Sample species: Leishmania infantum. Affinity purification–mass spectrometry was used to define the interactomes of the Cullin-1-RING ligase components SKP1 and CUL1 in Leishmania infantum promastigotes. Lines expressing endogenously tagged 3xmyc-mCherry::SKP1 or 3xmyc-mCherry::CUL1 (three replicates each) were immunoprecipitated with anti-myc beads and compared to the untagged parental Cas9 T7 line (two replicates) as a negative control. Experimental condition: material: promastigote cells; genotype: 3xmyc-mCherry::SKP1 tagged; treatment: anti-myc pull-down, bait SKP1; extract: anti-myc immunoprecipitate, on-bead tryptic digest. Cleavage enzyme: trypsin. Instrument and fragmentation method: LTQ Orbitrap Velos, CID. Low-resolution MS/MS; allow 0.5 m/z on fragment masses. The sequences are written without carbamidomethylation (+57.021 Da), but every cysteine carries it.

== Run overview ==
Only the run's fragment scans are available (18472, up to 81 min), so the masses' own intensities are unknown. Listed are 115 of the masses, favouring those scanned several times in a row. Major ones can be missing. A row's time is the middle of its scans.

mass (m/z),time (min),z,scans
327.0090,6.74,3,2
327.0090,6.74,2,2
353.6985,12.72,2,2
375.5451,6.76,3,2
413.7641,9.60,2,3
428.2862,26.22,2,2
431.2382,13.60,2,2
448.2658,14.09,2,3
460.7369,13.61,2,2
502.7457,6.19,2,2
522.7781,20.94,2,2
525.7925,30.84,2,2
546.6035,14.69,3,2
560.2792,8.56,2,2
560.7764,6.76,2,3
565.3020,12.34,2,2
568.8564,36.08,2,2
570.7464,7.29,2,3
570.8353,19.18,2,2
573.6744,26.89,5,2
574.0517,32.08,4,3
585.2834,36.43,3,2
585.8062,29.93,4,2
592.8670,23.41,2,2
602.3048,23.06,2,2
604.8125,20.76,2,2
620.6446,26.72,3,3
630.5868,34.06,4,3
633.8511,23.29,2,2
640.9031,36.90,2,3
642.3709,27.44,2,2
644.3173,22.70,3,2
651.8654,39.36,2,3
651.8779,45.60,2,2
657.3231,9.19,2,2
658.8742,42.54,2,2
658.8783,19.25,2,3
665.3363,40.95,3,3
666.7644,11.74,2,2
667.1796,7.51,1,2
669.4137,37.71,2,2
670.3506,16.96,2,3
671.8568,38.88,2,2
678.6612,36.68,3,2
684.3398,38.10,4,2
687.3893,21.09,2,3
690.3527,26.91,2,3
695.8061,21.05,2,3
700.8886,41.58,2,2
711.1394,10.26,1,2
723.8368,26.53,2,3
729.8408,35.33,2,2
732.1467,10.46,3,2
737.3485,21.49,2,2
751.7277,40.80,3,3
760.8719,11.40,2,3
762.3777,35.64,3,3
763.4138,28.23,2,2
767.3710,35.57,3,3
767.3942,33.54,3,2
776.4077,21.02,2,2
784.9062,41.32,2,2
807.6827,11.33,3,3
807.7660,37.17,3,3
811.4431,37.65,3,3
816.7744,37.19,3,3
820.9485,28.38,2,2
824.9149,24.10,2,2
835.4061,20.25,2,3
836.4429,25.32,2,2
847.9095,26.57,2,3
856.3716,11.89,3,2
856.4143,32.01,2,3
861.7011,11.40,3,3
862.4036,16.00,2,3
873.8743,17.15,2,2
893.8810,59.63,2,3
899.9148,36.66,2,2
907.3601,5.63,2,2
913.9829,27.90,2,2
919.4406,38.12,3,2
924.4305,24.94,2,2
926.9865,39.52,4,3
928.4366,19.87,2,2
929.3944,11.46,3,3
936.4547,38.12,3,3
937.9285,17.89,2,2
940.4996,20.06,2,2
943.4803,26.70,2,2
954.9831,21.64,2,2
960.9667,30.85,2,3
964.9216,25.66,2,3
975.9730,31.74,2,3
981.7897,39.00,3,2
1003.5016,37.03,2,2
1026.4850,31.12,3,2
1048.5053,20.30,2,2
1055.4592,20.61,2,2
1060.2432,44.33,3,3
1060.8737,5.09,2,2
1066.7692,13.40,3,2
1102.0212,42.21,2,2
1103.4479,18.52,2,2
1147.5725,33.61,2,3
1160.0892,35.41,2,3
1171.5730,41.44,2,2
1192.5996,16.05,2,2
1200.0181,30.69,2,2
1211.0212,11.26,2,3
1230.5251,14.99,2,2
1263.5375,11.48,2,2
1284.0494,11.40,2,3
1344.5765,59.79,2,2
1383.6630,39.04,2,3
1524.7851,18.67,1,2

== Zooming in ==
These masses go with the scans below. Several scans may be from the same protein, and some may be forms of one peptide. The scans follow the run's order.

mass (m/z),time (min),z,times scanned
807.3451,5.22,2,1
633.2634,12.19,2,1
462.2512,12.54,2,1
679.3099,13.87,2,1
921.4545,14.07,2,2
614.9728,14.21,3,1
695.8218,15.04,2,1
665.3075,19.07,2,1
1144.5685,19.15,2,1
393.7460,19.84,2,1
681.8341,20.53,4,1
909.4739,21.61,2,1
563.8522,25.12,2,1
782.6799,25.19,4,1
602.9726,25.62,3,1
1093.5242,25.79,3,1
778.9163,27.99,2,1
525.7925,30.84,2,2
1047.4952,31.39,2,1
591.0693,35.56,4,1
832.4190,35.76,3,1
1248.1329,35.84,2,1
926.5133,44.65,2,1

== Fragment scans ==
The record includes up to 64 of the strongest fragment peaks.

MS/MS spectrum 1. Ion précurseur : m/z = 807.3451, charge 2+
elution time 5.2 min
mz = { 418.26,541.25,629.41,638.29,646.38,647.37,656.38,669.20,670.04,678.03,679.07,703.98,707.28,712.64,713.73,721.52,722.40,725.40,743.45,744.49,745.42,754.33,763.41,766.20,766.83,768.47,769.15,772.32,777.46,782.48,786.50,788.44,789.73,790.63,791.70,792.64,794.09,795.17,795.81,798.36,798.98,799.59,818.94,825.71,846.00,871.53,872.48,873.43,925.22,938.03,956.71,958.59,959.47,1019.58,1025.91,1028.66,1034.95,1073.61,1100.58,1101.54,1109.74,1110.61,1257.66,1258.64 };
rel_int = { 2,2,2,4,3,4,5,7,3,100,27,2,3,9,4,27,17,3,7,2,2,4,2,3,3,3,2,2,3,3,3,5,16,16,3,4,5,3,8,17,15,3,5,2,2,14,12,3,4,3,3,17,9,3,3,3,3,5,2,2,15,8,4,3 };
Best match: GDSPPSDSPQNNQDR
Probability: 99%
Alternatives: none
Protein: Mitochondrial_RNA_binding_protein_1 (LINF_270017500, A0A6L0XLV2)
Matched peaks:
mz,ion
418.26,y3
638.29,b7-H2O
646.38,y5
656.38,b7
678.03,y12²⁺
712.64,y13-H2O²⁺
721.52,y13²⁺
725.40,b8-H2O
743.45,b8
744.49,b8 13C
798.36,precursor-H2O²⁺
871.53,y7
958.59,y8
959.47,y8 13C
1073.61,y9
1257.66,y11
1258.64,y11 13C

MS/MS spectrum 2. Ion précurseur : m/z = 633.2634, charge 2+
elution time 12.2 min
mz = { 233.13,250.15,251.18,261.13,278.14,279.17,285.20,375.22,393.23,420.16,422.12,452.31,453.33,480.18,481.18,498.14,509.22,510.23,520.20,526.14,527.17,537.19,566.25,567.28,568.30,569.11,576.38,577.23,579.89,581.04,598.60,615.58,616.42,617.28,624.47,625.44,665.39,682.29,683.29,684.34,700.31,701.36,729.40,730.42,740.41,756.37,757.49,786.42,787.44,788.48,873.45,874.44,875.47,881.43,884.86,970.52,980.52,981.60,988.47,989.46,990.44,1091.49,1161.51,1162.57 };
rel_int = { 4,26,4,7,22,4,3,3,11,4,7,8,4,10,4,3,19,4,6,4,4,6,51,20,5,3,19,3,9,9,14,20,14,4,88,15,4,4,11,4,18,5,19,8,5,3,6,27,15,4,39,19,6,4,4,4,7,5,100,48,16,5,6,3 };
Best match: NYDSGYGGGGYR
Probability: 99%
Alternatives: none
Protein: Probable eukaryotic initiation factor 4A (LINJ_35_3150, A4IBK1)
Matched peaks:
mz,ion
250.15,a2
261.13,b2-NH3
278.14,b2
375.22,b3-H2O
393.23,b3
480.18,b4
481.18,b4 13C
509.22,y5 or a5
520.20,b5-NH3
537.19,b5
566.25,y6
567.28,y6 13C
576.38,y11²⁺
624.47,precursor-H2O²⁺
682.29,b6-H2O
683.29,b6-NH3
684.34,b6-NH3 13C
700.31,b6
701.36,b6 13C
729.40,y7
730.42,y7 13C
786.42,y8
787.44,y8 13C
873.45,y9
874.44,y9 13C
970.52,y10-H2O
988.47,y10
989.46,y10 13C
1091.49,b11

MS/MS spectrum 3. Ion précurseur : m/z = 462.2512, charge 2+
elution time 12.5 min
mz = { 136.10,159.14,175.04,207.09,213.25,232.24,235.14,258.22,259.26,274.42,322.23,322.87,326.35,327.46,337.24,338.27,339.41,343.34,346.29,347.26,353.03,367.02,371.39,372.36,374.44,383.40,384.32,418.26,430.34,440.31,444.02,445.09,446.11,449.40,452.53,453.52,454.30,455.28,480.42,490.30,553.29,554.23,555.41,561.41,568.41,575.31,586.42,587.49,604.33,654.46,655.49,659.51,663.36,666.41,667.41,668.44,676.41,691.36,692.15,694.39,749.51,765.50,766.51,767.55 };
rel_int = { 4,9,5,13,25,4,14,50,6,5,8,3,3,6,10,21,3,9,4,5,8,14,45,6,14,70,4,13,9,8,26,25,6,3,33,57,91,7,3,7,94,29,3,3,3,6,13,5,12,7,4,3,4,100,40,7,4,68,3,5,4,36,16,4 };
Best match: SAVLSQYR
Probability: 90%
Alternatives: none
Protein: F-box_domain/F-box-like/Kelch_motif /Galactose_oxidase_-_central_domain_containing_protein_-_putative (LINF_240015400, A0A6L0XEF5)
Matched peaks:
mz,ion
136.10,imm Y
159.14,b2
175.04,y1
258.22,b3
338.27,y2
343.34,a4
371.39,b4
372.36,b4 13C
374.44,y6-H2O²⁺
383.40,y6²⁺
430.34,a5
440.31,b5-H2O
453.52,precursor-H2O²⁺
553.29,y4
554.23,y4 13C
568.41,b6-H2O
586.42,b6
587.49,b6 13C
666.41,y5
667.41,y5 13C
749.51,b7
765.50,y6
766.51,y6 13C

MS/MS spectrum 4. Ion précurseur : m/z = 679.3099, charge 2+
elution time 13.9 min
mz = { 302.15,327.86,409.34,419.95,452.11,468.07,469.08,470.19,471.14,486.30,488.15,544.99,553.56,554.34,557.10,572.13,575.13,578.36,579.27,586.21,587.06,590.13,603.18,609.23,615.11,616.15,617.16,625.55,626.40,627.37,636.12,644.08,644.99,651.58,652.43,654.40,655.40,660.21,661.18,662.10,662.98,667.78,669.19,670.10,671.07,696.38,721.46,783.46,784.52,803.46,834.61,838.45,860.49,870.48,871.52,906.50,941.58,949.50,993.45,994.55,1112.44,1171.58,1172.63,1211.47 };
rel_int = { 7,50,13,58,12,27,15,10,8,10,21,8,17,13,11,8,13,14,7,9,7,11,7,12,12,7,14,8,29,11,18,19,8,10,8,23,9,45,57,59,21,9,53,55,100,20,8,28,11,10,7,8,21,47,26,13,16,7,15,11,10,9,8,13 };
Best match: ADDDASSSSLYVK
Probability: 99%
Alternatives: none
Protein: Fructose-bisphosphate aldolase (LINF_360018400, A0A6L0XTR4)
Matched peaks:
mz,ion
302.15,b3
409.34,y3
488.15,b5
557.10,b6-H2O
575.13,b6
609.23,y5
644.08,y12²⁺ or b7-H2O
662.10,b7
662.98,b7 13C
670.10,precursor-H2O²⁺
696.38,y6
783.46,y7
784.52,y7 13C
870.48,y8
871.52,y8 13C
941.58,y9
949.50,b10
1112.44,b11
1171.58,y11
1172.63,y11 13C
1211.47,b12

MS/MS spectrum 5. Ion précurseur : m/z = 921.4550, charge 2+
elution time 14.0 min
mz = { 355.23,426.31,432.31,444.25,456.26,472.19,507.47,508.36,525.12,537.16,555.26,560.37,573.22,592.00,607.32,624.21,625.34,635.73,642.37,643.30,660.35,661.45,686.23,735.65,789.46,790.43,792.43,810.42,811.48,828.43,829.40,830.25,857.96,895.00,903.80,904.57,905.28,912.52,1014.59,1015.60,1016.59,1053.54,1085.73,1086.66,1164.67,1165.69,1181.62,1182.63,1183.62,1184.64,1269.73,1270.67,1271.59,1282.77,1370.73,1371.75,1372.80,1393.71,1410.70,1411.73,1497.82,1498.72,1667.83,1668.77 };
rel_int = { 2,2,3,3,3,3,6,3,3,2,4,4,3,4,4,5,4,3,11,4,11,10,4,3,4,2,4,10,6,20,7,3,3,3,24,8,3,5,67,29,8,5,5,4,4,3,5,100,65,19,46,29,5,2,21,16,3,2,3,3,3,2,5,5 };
Best match: AGEDVTSPAPQQTQSGIR
Probability: 99%
Alternatives: none
Protein: Probable eukaryotic initiation factor 4A (LINJ_35_3150, A4IBK1)
Matched peaks:
mz,ion
355.23,b4-H2O
432.31,y4
444.25,a5
472.19,b5
555.26,b6-H2O
560.37,y5
573.22,b6
592.00,y11²⁺
642.37,b7-H2O
660.35,b7
661.45,y6
789.46,y7
790.43,y7 13C
810.42,b9-H2O
811.48,b9-H2O 13C
828.43,b9
829.40,b9 13C
912.52,precursor-H2O²⁺
1014.59,y9
1015.60,y9 13C
1053.54,b11
1085.73,y10
1086.66,y10 13C
1181.62,b12
1182.63,y11
1183.62,y11 13C
1269.73,y12
1270.67,y12 13C
1282.77,b13
1370.73,y13
1371.75,y13 13C
1393.71,b14-NH3
1410.70,b14
1411.73,b14 13C
1497.82,b15
1498.72,b15 13C
1667.83,b17
1668.77,b17 13C

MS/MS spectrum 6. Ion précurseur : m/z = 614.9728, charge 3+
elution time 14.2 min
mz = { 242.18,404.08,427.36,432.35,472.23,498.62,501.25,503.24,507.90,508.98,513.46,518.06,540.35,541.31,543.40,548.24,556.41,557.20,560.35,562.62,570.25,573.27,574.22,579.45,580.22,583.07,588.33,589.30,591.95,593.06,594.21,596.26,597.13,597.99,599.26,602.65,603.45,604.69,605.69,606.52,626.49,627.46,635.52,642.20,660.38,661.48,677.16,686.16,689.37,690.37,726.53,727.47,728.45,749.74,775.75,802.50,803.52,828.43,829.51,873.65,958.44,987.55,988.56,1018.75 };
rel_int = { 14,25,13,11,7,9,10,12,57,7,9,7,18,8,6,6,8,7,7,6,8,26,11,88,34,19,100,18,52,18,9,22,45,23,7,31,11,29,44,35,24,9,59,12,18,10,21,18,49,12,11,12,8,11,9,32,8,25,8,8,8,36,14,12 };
Best match: AGEDVTSPAPQQTQSGIR isolated at M+1
Probability: 90%
Alternatives: none
Protein: Probable eukaryotic initiation factor 4A (LINJ_35_3150, A4IBK1)
Matched peaks:
mz,ion
432.35,y4
472.23,b5
507.90,y9²⁺
560.35,y5
573.27,b6
574.22,b6 13C
591.95,y11²⁺
635.52,y12²⁺
642.20,b13²⁺ or b7-H2O
660.38,b7
686.16,y13²⁺
749.74,b15²⁺
828.43,b9
829.51,b9 13C

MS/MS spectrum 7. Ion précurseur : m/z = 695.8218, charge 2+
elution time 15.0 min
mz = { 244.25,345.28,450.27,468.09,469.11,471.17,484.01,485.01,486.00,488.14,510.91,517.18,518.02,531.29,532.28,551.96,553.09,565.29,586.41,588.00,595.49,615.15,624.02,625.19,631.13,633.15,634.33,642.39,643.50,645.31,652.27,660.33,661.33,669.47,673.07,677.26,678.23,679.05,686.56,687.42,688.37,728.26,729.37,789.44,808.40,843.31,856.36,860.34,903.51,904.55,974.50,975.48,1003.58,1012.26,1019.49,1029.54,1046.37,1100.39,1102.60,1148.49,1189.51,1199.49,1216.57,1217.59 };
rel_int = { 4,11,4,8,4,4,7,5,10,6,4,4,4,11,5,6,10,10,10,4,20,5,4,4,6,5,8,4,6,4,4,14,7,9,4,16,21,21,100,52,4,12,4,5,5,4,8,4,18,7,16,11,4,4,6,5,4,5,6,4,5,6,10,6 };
Best match: SNSQANEEWAVR
Probability: 99%
Alternatives: none
Protein: Mitochondrial_RNA_binding_protein_1 (LINF_270017500, A0A6L0XLV2)
Matched peaks:
mz,ion
345.28,y3
471.17,b5-NH3
531.29,y4
532.28,y4 13C
551.96,y9²⁺
586.41,y10-H2O²⁺
595.49,y10²⁺
642.39,y5-H2O
660.33,y5
661.33,y5 13C
686.56,precursor-H2O²⁺
789.44,y6
843.31,b8-NH3
860.34,b8
903.51,y7
904.55,y7 13C
974.50,y8
975.48,y8 13C
1046.37,b9
1100.39,b10-NH3
1102.60,y9
1189.51,y10
1199.49,b11-NH3
1216.57,b11
1217.59,b11 13C

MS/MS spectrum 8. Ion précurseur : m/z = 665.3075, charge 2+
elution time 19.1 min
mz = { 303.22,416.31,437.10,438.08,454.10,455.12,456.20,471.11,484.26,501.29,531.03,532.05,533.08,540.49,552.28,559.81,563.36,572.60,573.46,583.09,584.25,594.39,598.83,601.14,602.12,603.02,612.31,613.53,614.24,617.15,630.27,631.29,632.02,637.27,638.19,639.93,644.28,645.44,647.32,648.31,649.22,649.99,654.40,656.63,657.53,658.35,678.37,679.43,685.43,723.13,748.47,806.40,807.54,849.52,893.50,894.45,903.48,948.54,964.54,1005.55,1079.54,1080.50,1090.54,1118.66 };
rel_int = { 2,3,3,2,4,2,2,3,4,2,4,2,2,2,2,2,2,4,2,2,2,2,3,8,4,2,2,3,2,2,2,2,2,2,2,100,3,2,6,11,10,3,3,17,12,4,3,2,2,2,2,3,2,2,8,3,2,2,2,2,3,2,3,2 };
Best match: YSDASQDFLQR
Probability: 90%
Alternatives: none
Protein: Unconventional_myosin (LINF_320045900, A0A6L0XMH7)
Matched peaks:
mz,ion
303.22,y2
416.31,y3
437.10,b4
563.36,y4
656.63,precursor-H2O²⁺
678.37,y5
679.43,y5 13C
806.40,y6
807.54,y6 13C
893.50,y7
894.45,y7 13C
964.54,y8
1079.54,y9
1080.50,y9 13C

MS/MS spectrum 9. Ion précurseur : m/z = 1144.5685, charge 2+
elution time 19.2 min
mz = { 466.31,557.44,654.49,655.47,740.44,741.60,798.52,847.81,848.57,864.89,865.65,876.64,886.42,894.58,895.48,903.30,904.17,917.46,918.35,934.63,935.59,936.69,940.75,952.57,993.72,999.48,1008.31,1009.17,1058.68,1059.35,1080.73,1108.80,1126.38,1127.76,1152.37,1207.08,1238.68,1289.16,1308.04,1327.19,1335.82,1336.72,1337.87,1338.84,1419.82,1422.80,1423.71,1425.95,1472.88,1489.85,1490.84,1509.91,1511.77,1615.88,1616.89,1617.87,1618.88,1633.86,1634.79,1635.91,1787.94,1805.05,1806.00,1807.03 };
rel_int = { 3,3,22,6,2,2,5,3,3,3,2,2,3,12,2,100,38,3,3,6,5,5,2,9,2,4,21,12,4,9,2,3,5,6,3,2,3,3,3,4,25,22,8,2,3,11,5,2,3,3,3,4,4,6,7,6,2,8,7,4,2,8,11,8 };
Best match: GNTPLPPTSSPPSN[Deamidated]AAGSPPDAVR
Probability: 40%
Alternatives: GNTPLPPTSSPPSNAAGSPPDAVR isolated at M+1 35%
Deamidation and a 13C precursor both add about 1 Da.
Protein: F-box_domain/F-box-like/Kelch_motif /Galactose_oxidase_-_central_domain_containing_protein_-_putative (LINF_240015400, A0A6L0XEF5), if the peptide is right
Matched peaks (best match):
mz,ion
466.31,b5-NH3
557.44,y5
654.49,y6
655.47,y6 13C
741.60,y7
798.52,y8
894.58,y19-H2O²⁺
903.30,y19²⁺
934.63,b10-H2O
952.57,b10
1059.35,y22²⁺
1336.72,y14
1337.87,y14 13C
1419.82,b15
1472.88,b16-H2O
1490.84,b16
1787.94,y19-H2O
1806.00,y19
1807.03,y19 13C

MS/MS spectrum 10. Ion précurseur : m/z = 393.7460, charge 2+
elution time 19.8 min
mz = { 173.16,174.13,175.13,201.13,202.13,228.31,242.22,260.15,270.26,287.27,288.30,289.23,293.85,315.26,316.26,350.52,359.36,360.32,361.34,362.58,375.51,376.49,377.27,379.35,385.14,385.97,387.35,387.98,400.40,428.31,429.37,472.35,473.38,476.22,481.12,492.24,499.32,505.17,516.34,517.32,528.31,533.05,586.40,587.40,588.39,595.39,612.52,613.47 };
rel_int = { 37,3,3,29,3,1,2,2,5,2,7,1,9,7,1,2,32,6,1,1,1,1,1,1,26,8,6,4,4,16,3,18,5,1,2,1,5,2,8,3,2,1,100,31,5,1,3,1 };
Best match: SLNIALR
Probability: 90%
Alternatives: SLSVPKR 5%
The fragments do not clearly separate these candidates.
Protein: 1-phosphatidylinositol 4-kinase (LINJ_34_3370, A4IAC5)
Matched peaks (best match):
mz,ion
173.16,a2
175.13,y1
201.13,b2
270.26,y2-H2O
288.30,y2
293.85,y5²⁺
315.26,b3
359.36,y3
360.32,y3 13C
428.31,b4
429.37,b4 13C
472.35,y4
473.38,y4 13C
499.32,b5
586.40,y5
587.40,y5 13C
612.52,b6
613.47,b6 13C

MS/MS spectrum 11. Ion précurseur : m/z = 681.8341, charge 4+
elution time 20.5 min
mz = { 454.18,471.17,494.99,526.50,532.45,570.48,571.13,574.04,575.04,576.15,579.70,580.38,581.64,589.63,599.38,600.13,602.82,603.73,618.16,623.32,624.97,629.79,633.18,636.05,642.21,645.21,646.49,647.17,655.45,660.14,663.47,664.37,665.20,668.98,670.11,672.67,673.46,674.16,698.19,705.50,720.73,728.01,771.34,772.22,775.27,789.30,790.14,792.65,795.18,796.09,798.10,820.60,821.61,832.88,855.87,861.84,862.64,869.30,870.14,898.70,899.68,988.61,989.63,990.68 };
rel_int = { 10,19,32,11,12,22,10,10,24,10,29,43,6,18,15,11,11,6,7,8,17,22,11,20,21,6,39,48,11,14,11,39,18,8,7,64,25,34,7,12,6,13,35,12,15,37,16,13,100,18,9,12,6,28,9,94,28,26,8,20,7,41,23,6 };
Best match: AASIALQHHPDINAHCPADCSALVR
Probability: 99%
Alternatives: none
Protein: Dihydrolipoamide acetyltransferase component of pyruvate dehydrogenase complex (LINF_050006700, A0A6L0WHQ2)
Matched peaks:
mz,ion
494.99,y9²⁺
645.21,y17³⁺
655.45,b7
674.16,b19³⁺
705.50,y6
771.34,y20³⁺
789.30,b15²⁺
792.65,y14²⁺ or b8
861.84,y23³⁺
898.70,y16²⁺
988.61,y9
989.63,y9 13C

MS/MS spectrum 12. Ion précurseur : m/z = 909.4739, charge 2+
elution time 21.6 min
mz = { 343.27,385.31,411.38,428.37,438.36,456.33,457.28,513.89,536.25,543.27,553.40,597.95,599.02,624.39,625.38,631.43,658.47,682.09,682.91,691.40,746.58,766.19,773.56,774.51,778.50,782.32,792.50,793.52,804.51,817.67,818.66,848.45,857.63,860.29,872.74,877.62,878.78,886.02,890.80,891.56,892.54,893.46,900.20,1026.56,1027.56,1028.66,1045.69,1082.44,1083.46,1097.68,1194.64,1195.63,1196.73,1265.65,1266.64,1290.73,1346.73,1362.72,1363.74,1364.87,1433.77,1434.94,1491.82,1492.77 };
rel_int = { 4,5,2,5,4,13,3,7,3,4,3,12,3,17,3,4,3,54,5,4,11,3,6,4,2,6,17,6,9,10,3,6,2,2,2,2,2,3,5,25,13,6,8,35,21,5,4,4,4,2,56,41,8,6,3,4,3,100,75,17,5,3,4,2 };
Best match: IAAAEPAPAPGVDDASPLR
Probability: 99%
Alternatives: none
Protein: Tetratricopeptide_repeat_-_putative (LINF_210010900, A0A6L0XCD5)
Matched peaks:
mz,ion
385.31,y3
428.37,a5
438.36,b5-H2O
456.33,b5
457.28,b5 13C
513.89,y10²⁺
543.27,y5
553.40,b6
597.95,y12²⁺
624.39,b7
625.38,b7 13C
658.47,y6
682.09,y14²⁺
746.58,y15²⁺
792.50,b9
793.52,b9 13C
817.67,y17²⁺
1026.56,y10
1045.69,b12
1097.68,y11
1194.64,y12
1195.63,y12 13C
1265.65,y13
1266.64,y13 13C
1346.73,b15
1362.72,y14
1363.74,y14 13C
1433.77,b16
1434.94,b16 13C
1491.82,y15
1492.77,y15 13C

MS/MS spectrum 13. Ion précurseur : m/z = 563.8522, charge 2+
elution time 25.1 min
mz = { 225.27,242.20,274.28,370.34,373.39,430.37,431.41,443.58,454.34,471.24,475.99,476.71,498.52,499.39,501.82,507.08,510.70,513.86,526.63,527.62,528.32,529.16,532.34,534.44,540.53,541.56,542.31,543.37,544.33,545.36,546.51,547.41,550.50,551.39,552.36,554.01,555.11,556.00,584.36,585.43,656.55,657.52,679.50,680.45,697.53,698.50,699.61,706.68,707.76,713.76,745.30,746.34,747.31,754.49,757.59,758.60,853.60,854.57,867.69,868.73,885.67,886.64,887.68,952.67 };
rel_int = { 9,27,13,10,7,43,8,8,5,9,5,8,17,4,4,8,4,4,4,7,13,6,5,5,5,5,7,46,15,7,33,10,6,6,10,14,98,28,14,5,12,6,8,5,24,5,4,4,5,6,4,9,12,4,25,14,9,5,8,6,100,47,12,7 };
Best match: LQQTLLGVVR
Probability: 99%
Alternatives: none
Protein: Tetratricopeptide_repeat_-_putative (LINF_210010900, A0A6L0XCD5)
Matched peaks:
mz,ion
225.27,b2-NH3
242.20,b2
274.28,y2
370.34,b3
373.39,y3
430.37,y4
431.41,y4 13C
454.34,b4-NH3
471.24,b4
498.52,y9-H2O²⁺
543.37,y5
544.33,y5 13C
555.11,precursor-H2O²⁺
584.36,b5
585.43,b5 13C
656.55,y6
657.52,y6 13C
679.50,b6-H2O
697.53,b6
698.50,b6 13C
754.49,b7
757.59,y7
758.60,y7 13C
853.60,b8
854.57,b8 13C
867.69,y8-H2O
885.67,y8
886.64,y8 13C
952.67,b9

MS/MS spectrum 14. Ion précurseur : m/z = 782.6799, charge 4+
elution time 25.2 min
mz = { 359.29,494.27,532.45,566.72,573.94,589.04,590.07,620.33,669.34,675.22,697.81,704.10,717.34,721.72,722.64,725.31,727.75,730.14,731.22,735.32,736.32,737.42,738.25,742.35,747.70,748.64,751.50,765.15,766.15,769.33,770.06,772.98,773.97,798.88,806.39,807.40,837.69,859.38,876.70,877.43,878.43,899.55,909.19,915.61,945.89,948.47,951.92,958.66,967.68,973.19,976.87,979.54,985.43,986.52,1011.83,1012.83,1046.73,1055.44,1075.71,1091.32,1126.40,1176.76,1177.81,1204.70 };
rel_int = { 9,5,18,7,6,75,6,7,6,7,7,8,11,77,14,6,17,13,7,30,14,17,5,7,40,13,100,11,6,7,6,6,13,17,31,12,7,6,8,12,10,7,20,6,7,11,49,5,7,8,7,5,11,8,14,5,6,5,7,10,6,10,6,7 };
Best match: VRPAVTPTQLIPPRPTPTVSAAAADDTQTR
Probability: 99%
Alternatives: none
Protein: Tetratricopeptide_repeat_-_putative (LINF_210010900, A0A6L0XCD5)
Matched peaks:
mz,ion
532.45,b10²⁺
589.04,b11²⁺
620.33,y5
717.34,y6-H2O
727.75,b21³⁺
735.32,y6
736.32,y6 13C
751.50,b22³⁺
798.88,b24³⁺
806.39,y7
807.40,y7 13C
859.38,y8-H2O
877.43,y8
909.19,b27³⁺
948.47,y9
951.92,b28³⁺
985.43,b29³⁺
1011.83,b19²⁺
1126.40,b22²⁺
1176.76,b11
1177.81,b11 13C

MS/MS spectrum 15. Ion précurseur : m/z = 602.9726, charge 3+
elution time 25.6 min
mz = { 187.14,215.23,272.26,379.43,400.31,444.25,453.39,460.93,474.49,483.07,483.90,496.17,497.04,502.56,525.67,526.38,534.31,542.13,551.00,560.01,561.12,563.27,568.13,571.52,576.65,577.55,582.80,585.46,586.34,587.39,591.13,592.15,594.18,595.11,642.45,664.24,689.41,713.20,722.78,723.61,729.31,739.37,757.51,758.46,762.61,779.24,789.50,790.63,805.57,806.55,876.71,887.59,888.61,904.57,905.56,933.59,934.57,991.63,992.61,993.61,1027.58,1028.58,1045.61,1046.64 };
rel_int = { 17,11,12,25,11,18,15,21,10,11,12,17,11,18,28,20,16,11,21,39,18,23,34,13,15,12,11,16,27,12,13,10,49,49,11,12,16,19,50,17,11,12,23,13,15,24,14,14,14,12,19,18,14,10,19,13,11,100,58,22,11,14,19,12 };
Best match: FGDAAVGAVVYPSAETPR
Probability: 90%
Alternatives: none
Protein: 60S_ribosomal_protein_L13_-_putative (LINF_290032300, A0A6L0XVC3)
Matched peaks:
mz,ion
272.26,y2
379.43,y7²⁺
444.25,b5-H2O or b10²⁺
460.93,y8²⁺
502.56,y4
560.01,y10²⁺
642.45,y6-H2O
689.41,b8
757.51,y7
758.46,y7 13C
887.59,b10

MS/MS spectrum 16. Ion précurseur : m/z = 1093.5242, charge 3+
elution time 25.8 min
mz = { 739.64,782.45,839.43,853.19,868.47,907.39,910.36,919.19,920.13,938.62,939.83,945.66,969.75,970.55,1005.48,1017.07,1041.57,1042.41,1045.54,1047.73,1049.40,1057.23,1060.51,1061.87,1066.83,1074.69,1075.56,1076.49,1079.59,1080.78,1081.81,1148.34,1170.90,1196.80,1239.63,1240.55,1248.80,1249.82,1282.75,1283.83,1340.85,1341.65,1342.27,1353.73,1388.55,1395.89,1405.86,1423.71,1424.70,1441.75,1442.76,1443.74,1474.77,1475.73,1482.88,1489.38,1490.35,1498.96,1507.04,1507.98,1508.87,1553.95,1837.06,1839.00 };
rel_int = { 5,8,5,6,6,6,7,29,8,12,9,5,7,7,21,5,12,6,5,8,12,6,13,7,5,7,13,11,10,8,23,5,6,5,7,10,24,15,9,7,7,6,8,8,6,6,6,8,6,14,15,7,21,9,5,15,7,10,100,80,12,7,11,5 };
Best match: HQPQGSFPTVCTTPGEAEASTGVVEIEHPSK isolated at M+1
Probability: 90%
Alternatives: none
Protein: Hypothetical_protein_-_conserved (LINF_320019600, A0A6L0XWU9)
Matched peaks:
mz,ion
782.45,b7
839.43,y7
919.19,y18²⁺
938.62,y8
969.75,y19²⁺
1047.73,y30³⁺
1079.59,b10
1080.78,b10 13C
1170.90,b23²⁺
1239.63,b11
1248.80,y24²⁺
1282.75,y12
1283.83,y12 13C
1353.73,y13
1405.86,b27²⁺
1423.71,b13-H2O
1441.75,b13
1442.76,b13 13C
1482.88,y14
1507.04,y29²⁺
1553.95,y15
1837.06,y18

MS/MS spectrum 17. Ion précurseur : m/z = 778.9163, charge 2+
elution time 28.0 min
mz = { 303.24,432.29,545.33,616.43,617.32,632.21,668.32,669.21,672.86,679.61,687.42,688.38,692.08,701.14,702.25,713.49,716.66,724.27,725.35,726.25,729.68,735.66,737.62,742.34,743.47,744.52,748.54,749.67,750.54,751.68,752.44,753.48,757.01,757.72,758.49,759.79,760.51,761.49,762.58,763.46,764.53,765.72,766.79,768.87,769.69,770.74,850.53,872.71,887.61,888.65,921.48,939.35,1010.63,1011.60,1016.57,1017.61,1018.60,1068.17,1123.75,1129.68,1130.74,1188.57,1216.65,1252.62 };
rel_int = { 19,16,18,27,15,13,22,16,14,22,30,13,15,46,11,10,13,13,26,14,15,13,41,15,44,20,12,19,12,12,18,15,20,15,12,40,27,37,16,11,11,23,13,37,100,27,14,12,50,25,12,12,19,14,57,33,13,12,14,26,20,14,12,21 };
Best match: PGPSSLELSAALEQR isolated at M+2
Probability: 99%
Alternatives: none
Protein: F-box_domain/F-box-like/Kelch_motif /Galactose_oxidase_-_central_domain_containing_protein_-_putative (LINF_240015400, A0A6L0XEF5)
Matched peaks:
mz,ion
303.24,y2
432.29,y3
545.33,y4
616.43,y5
668.32,b7
687.42,y6
688.38,y6 13C
701.14,y13²⁺
768.87,precursor-H2O²⁺
850.53,b9-H2O
887.61,y8
888.65,y8 13C
921.48,b10-H2O
1010.63,b11
1011.60,b11 13C
1016.57,y9
1017.61,y9 13C
1123.75,b12
1129.68,y10
1130.74,y10 13C
1216.65,y11
1252.62,b13

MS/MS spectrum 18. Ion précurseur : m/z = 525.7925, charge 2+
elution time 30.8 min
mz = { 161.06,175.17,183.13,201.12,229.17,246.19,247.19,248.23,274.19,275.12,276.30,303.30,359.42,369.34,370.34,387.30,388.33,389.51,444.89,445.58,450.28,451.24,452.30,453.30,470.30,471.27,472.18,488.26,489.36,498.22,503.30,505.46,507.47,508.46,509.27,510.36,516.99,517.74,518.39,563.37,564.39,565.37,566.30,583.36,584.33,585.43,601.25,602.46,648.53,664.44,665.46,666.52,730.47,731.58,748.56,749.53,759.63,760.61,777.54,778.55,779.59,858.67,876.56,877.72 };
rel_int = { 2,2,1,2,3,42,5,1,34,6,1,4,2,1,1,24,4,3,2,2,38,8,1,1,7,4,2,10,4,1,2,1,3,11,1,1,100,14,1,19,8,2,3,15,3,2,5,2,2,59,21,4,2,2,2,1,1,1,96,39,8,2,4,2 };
Best match: CILTIFQR
Probability: 99%
Alternatives: none
Protein: Hypothetical_protein_-_conserved (LINF_320019600, A0A6L0XWU9)
Matched peaks:
mz,ion
175.17,y1
246.19,a2
274.19,b2
303.30,y2
387.30,b3
388.33,b3 13C
450.28,y3
451.24,y3 13C
470.30,b4-H2O
488.26,b4
489.36,b4 13C
516.99,precursor-H2O²⁺
517.74,precursor-NH3²⁺
563.37,y4
564.39,y4 13C
583.36,b5-H2O
584.33,b5-H2O 13C
601.25,b5
664.44,y5
665.46,y5 13C
777.54,y6
778.55,y6 13C
876.56,b7
877.72,b7 13C

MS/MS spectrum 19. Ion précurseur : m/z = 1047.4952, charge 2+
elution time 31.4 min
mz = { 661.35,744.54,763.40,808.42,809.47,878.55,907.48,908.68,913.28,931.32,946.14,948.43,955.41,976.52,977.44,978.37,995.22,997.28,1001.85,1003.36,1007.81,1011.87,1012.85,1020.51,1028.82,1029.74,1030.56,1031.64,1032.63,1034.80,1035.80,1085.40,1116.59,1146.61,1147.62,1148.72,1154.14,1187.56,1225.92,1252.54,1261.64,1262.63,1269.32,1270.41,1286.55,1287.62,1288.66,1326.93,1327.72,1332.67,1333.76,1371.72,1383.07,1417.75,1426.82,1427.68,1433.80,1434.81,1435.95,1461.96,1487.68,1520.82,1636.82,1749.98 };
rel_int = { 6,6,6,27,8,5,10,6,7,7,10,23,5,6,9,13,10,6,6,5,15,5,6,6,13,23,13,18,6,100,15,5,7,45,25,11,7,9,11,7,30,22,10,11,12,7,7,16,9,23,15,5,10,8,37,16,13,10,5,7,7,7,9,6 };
Best match: ANCIDSTADPAAVFASEVQK
Probability: 99%
Alternatives: none
Protein: Putative fibrillarin (LINJ_19_0090, E9AGR2)
Matched peaks:
mz,ion
808.42,y7
809.47,y7 13C
907.48,y8
908.68,y8 13C
931.32,b9-NH3
946.14,y18-H2O²⁺
948.43,b9
1031.64,y10-H2O
1116.59,b11
1146.61,y11
1147.62,y11 13C
1187.56,b12
1261.64,y12
1262.63,y12 13C
1286.55,b13
1287.62,b13 13C
1332.67,y13
1333.76,y13 13C
1433.80,y14
1434.81,y14 13C
1487.68,b15-NH3
1520.82,y15

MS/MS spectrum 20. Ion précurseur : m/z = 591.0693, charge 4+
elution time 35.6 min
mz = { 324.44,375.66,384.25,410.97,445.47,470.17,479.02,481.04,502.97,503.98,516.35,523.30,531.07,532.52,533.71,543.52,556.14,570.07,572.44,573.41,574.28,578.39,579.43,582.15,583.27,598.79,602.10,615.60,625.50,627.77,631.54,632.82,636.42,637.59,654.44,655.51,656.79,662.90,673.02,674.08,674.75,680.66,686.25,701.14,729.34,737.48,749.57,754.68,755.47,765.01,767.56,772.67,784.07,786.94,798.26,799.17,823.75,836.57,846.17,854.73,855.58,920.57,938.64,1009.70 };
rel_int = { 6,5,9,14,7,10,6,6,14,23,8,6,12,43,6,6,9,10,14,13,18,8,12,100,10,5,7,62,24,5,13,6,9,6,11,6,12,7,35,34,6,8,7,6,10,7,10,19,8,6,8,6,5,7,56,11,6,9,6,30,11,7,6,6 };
Best match: ELVQALLSYDPAQRPDYAAIK
Probability: 90%
Alternatives: none
Protein: Protein_kinase_-_putative (LINF_260030900, A0A6L0XH01)
Matched peaks:
mz,ion
384.25,y4-H2O or b7²⁺
470.17,b4
523.30,b5-H2O
532.52,y14³⁺
615.60,y11²⁺ or b11²⁺
631.54,y17³⁺
636.42,b6-H2O
654.44,b6
655.51,b6 13C
673.02,y12²⁺
749.57,b7-H2O
754.68,y13²⁺
767.56,b7
798.26,y14²⁺
836.57,b8-H2O
854.73,y15²⁺ or b8

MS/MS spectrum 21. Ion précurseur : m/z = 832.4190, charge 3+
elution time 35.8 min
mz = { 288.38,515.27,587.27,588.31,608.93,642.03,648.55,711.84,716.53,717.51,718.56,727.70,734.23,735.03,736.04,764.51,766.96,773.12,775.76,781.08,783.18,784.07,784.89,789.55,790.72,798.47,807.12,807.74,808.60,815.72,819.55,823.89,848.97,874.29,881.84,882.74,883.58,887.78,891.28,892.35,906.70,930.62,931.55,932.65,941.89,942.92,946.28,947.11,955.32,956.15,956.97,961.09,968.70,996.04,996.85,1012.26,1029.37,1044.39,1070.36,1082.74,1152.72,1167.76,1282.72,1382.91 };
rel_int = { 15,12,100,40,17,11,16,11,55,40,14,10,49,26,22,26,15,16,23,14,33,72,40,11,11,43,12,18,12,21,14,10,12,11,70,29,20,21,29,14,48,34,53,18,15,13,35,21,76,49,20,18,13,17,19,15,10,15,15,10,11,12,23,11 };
Best match: LLLDEEETHAEWVTLEPSDLR
Probability: 45%
Alternatives: none
Protein: Protein_kinase_-_putative (LINF_260030900, A0A6L0XH01), if the peptide is right
Matched peaks:
mz,ion
288.38,y2
587.27,y5
588.31,y5 13C
716.53,y6
734.23,b12²⁺
783.18,b13²⁺
930.62,y8
946.28,b16-H2O²⁺
955.32,b16²⁺
1012.26,y17-H2O²⁺

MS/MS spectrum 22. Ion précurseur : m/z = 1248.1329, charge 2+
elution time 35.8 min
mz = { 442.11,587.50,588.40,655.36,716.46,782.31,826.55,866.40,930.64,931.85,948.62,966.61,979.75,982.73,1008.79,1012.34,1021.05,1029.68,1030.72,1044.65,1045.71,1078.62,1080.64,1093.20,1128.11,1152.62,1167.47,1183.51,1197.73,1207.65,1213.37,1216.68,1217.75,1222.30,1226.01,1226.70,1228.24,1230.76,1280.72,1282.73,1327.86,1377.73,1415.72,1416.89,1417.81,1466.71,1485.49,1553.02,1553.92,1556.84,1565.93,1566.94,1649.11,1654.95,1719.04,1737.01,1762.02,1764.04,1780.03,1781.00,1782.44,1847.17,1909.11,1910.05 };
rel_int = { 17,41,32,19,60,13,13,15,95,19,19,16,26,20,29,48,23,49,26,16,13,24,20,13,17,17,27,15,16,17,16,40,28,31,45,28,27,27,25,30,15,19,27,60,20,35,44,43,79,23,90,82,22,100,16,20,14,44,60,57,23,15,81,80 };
Best match: LLLDEEETHAEWVTLEPSDLR
Probability: 90%
Alternatives: none
Protein: Protein_kinase_-_putative (LINF_260030900, A0A6L0XH01)
Matched peaks:
mz,ion
587.50,y5
716.46,y6
930.64,y8
1021.05,y17²⁺
1029.68,y9
1030.72,y9 13C
1078.62,y18²⁺
1080.64,b9
1197.73,y10-H2O
1280.72,b11
1327.86,y11-NH3
1415.72,y12
1466.71,b12
1553.02,y13
1565.93,b13
1566.94,b13 13C
1762.02,b15-H2O
1780.03,b15
1781.00,b15 13C
1909.11,b16
1910.05,b16 13C

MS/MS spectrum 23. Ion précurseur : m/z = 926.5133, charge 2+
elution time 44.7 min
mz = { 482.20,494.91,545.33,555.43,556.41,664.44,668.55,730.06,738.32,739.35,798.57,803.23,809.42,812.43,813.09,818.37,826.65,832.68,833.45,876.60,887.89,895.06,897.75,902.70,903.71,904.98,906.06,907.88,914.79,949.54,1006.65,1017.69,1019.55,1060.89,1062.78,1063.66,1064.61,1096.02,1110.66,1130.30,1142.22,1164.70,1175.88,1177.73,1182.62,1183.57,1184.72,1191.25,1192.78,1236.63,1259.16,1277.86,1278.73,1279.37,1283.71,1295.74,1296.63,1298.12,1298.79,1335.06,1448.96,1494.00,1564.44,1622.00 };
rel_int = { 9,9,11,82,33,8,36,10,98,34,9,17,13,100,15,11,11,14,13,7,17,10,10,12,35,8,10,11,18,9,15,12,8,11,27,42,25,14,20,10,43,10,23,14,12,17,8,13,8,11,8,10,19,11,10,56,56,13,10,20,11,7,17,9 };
Best match: LDFPTTLCAYLPVAIR isolated at M+2
Probability: 90%
Alternatives: none
Protein: Hypothetical_protein_-_conserved (LINF_320019600, A0A6L0XWU9)
Matched peaks:
mz,ion
555.43,y5
556.41,y5 13C
668.55,y6
738.32,y13²⁺
902.70,y8
1019.55,b9
1062.78,y9
1164.70,b10-H2O
1175.88,y10
1182.62,b10
1295.74,b11
1296.63,b11 13C
1622.00,y14

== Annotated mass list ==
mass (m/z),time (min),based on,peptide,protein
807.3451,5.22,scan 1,GDSPPSDSPQNNQDR,Mitochondrial_RNA_binding_protein_1 (A0A6L0XLV2)
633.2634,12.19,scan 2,NYDSGYGGGGYR,Probable eukaryotic initiation factor 4A (A4IBK1)
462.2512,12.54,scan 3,SAVLSQYR,F-box_domain/F-box-like/Kelch_motif /Galactose_oxidase_-_central_domain_containing_protein_-_putative (A0A6L0XEF5)
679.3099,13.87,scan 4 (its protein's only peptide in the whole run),ADDDASSSSLYVK,Fructose-bisphosphate aldolase (A0A6L0XTR4) (rests on one peptide)
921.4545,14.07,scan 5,AGEDVTSPAPQQTQSGIR,Probable eukaryotic initiation factor 4A (A4IBK1)
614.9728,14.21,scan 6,AGEDVTSPAPQQTQSGIR isolated at M+1,Probable eukaryotic initiation factor 4A (A4IBK1)
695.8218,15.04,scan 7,SNSQANEEWAVR,Mitochondrial_RNA_binding_protein_1 (A0A6L0XLV2)
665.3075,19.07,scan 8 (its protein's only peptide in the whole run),YSDASQDFLQR,Unconventional_myosin (A0A6L0XMH7) (rests on one peptide)
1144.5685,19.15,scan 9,GNTPLPPTSSPPSN[Deamidated]AAGSPPDAVR (only a guess),"F-box_domain/F-box-like/Kelch_motif /Galactose_oxidase_-_central_domain_containing_protein_-_putative (A0A6L0XEF5), if the peptide is right"
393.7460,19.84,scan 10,SLNIALR,1-phosphatidylinositol 4-kinase (A4IAC5)
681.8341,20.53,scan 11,AASIALQHHPDINAHCPADCSALVR,Dihydrolipoamide acetyltransferase component of pyruvate dehydrogenase complex (A0A6L0WHQ2)
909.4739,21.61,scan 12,IAAAEPAPAPGVDDASPLR,Tetratricopeptide_repeat_-_putative (A0A6L0XCD5)
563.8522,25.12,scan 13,LQQTLLGVVR,Tetratricopeptide_repeat_-_putative (A0A6L0XCD5)
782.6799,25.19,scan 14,VRPAVTPTQLIPPRPTPTVSAAAADDTQTR,Tetratricopeptide_repeat_-_putative (A0A6L0XCD5)
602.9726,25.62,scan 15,FGDAAVGAVVYPSAETPR,60S_ribosomal_protein_L13_-_putative (A0A6L0XVC3)
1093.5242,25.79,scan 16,HQPQGSFPTVCTTPGEAEASTGVVEIEHPSK isolated at M+1,Hypothetical_protein_-_conserved (A0A6L0XWU9)
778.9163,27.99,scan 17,PGPSSLELSAALEQR isolated at M+2,F-box_domain/F-box-like/Kelch_motif /Galactose_oxidase_-_central_domain_containing_protein_-_putative (A0A6L0XEF5)
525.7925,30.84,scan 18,CILTIFQR,Hypothetical_protein_-_conserved (A0A6L0XWU9)
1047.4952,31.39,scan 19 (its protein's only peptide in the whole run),ANCIDSTADPAAVFASEVQK,Putative fibrillarin (E9AGR2) (rests on one peptide)
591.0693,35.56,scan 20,ELVQALLSYDPAQRPDYAAIK,Protein_kinase_-_putative (A0A6L0XH01)
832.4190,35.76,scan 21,LLLDEEETHAEWVTLEPSDLR (only a guess),"Protein_kinase_-_putative (A0A6L0XH01), if the peptide is right"
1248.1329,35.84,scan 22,LLLDEEETHAEWVTLEPSDLR,Protein_kinase_-_putative (A0A6L0XH01)
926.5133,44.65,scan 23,LDFPTTLCAYLPVAIR isolated at M+2,Hypothetical_protein_-_conserved (A0A6L0XWU9)

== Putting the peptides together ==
- Scans 1 and 7: 2 peptides of Mitochondrial_RNA_binding_protein_1 (LINF_270017500, A0A6L0XLV2). These scans cover residues 153-164 and 197-211 of its 234 residues.
- Scans 2, 5 and 6: 2 peptides of Probable eukaryotic initiation factor 4A (LINJ_35_3150, A4IBK1). These scans cover residues 252-263 and 403-420 of its 924 residues.
- Scans 3 and 17: 2 peptides of F-box_domain/F-box-like/Kelch_motif /Galactose_oxidase_-_central_domain_containing_protein_-_putative (LINF_240015400, A0A6L0XEF5). These scans cover residues 2-16 and 404-411 of its 981 residues. Scan 9 may belong here too.
- Scans 12, 13 and 14: 3 peptides of Tetratricopeptide_repeat_-_putative (LINF_210010900, A0A6L0XCD5). These scans cover residues 155-173 and 446-485 of its 1154 residues.
- Scans 16, 18 and 23: 3 peptides of Hypothetical_protein_-_conserved (LINF_320019600, A0A6L0XWU9). These scans cover residues 106-136, 283-298 and 509-516 of its 750 residues.
- Scans 20 and 22: 2 peptides of Protein_kinase_-_putative (LINF_260030900, A0A6L0XH01). These scans cover residues 385-405 and 428-448 of its 481 residues. Scan 21 may belong here too.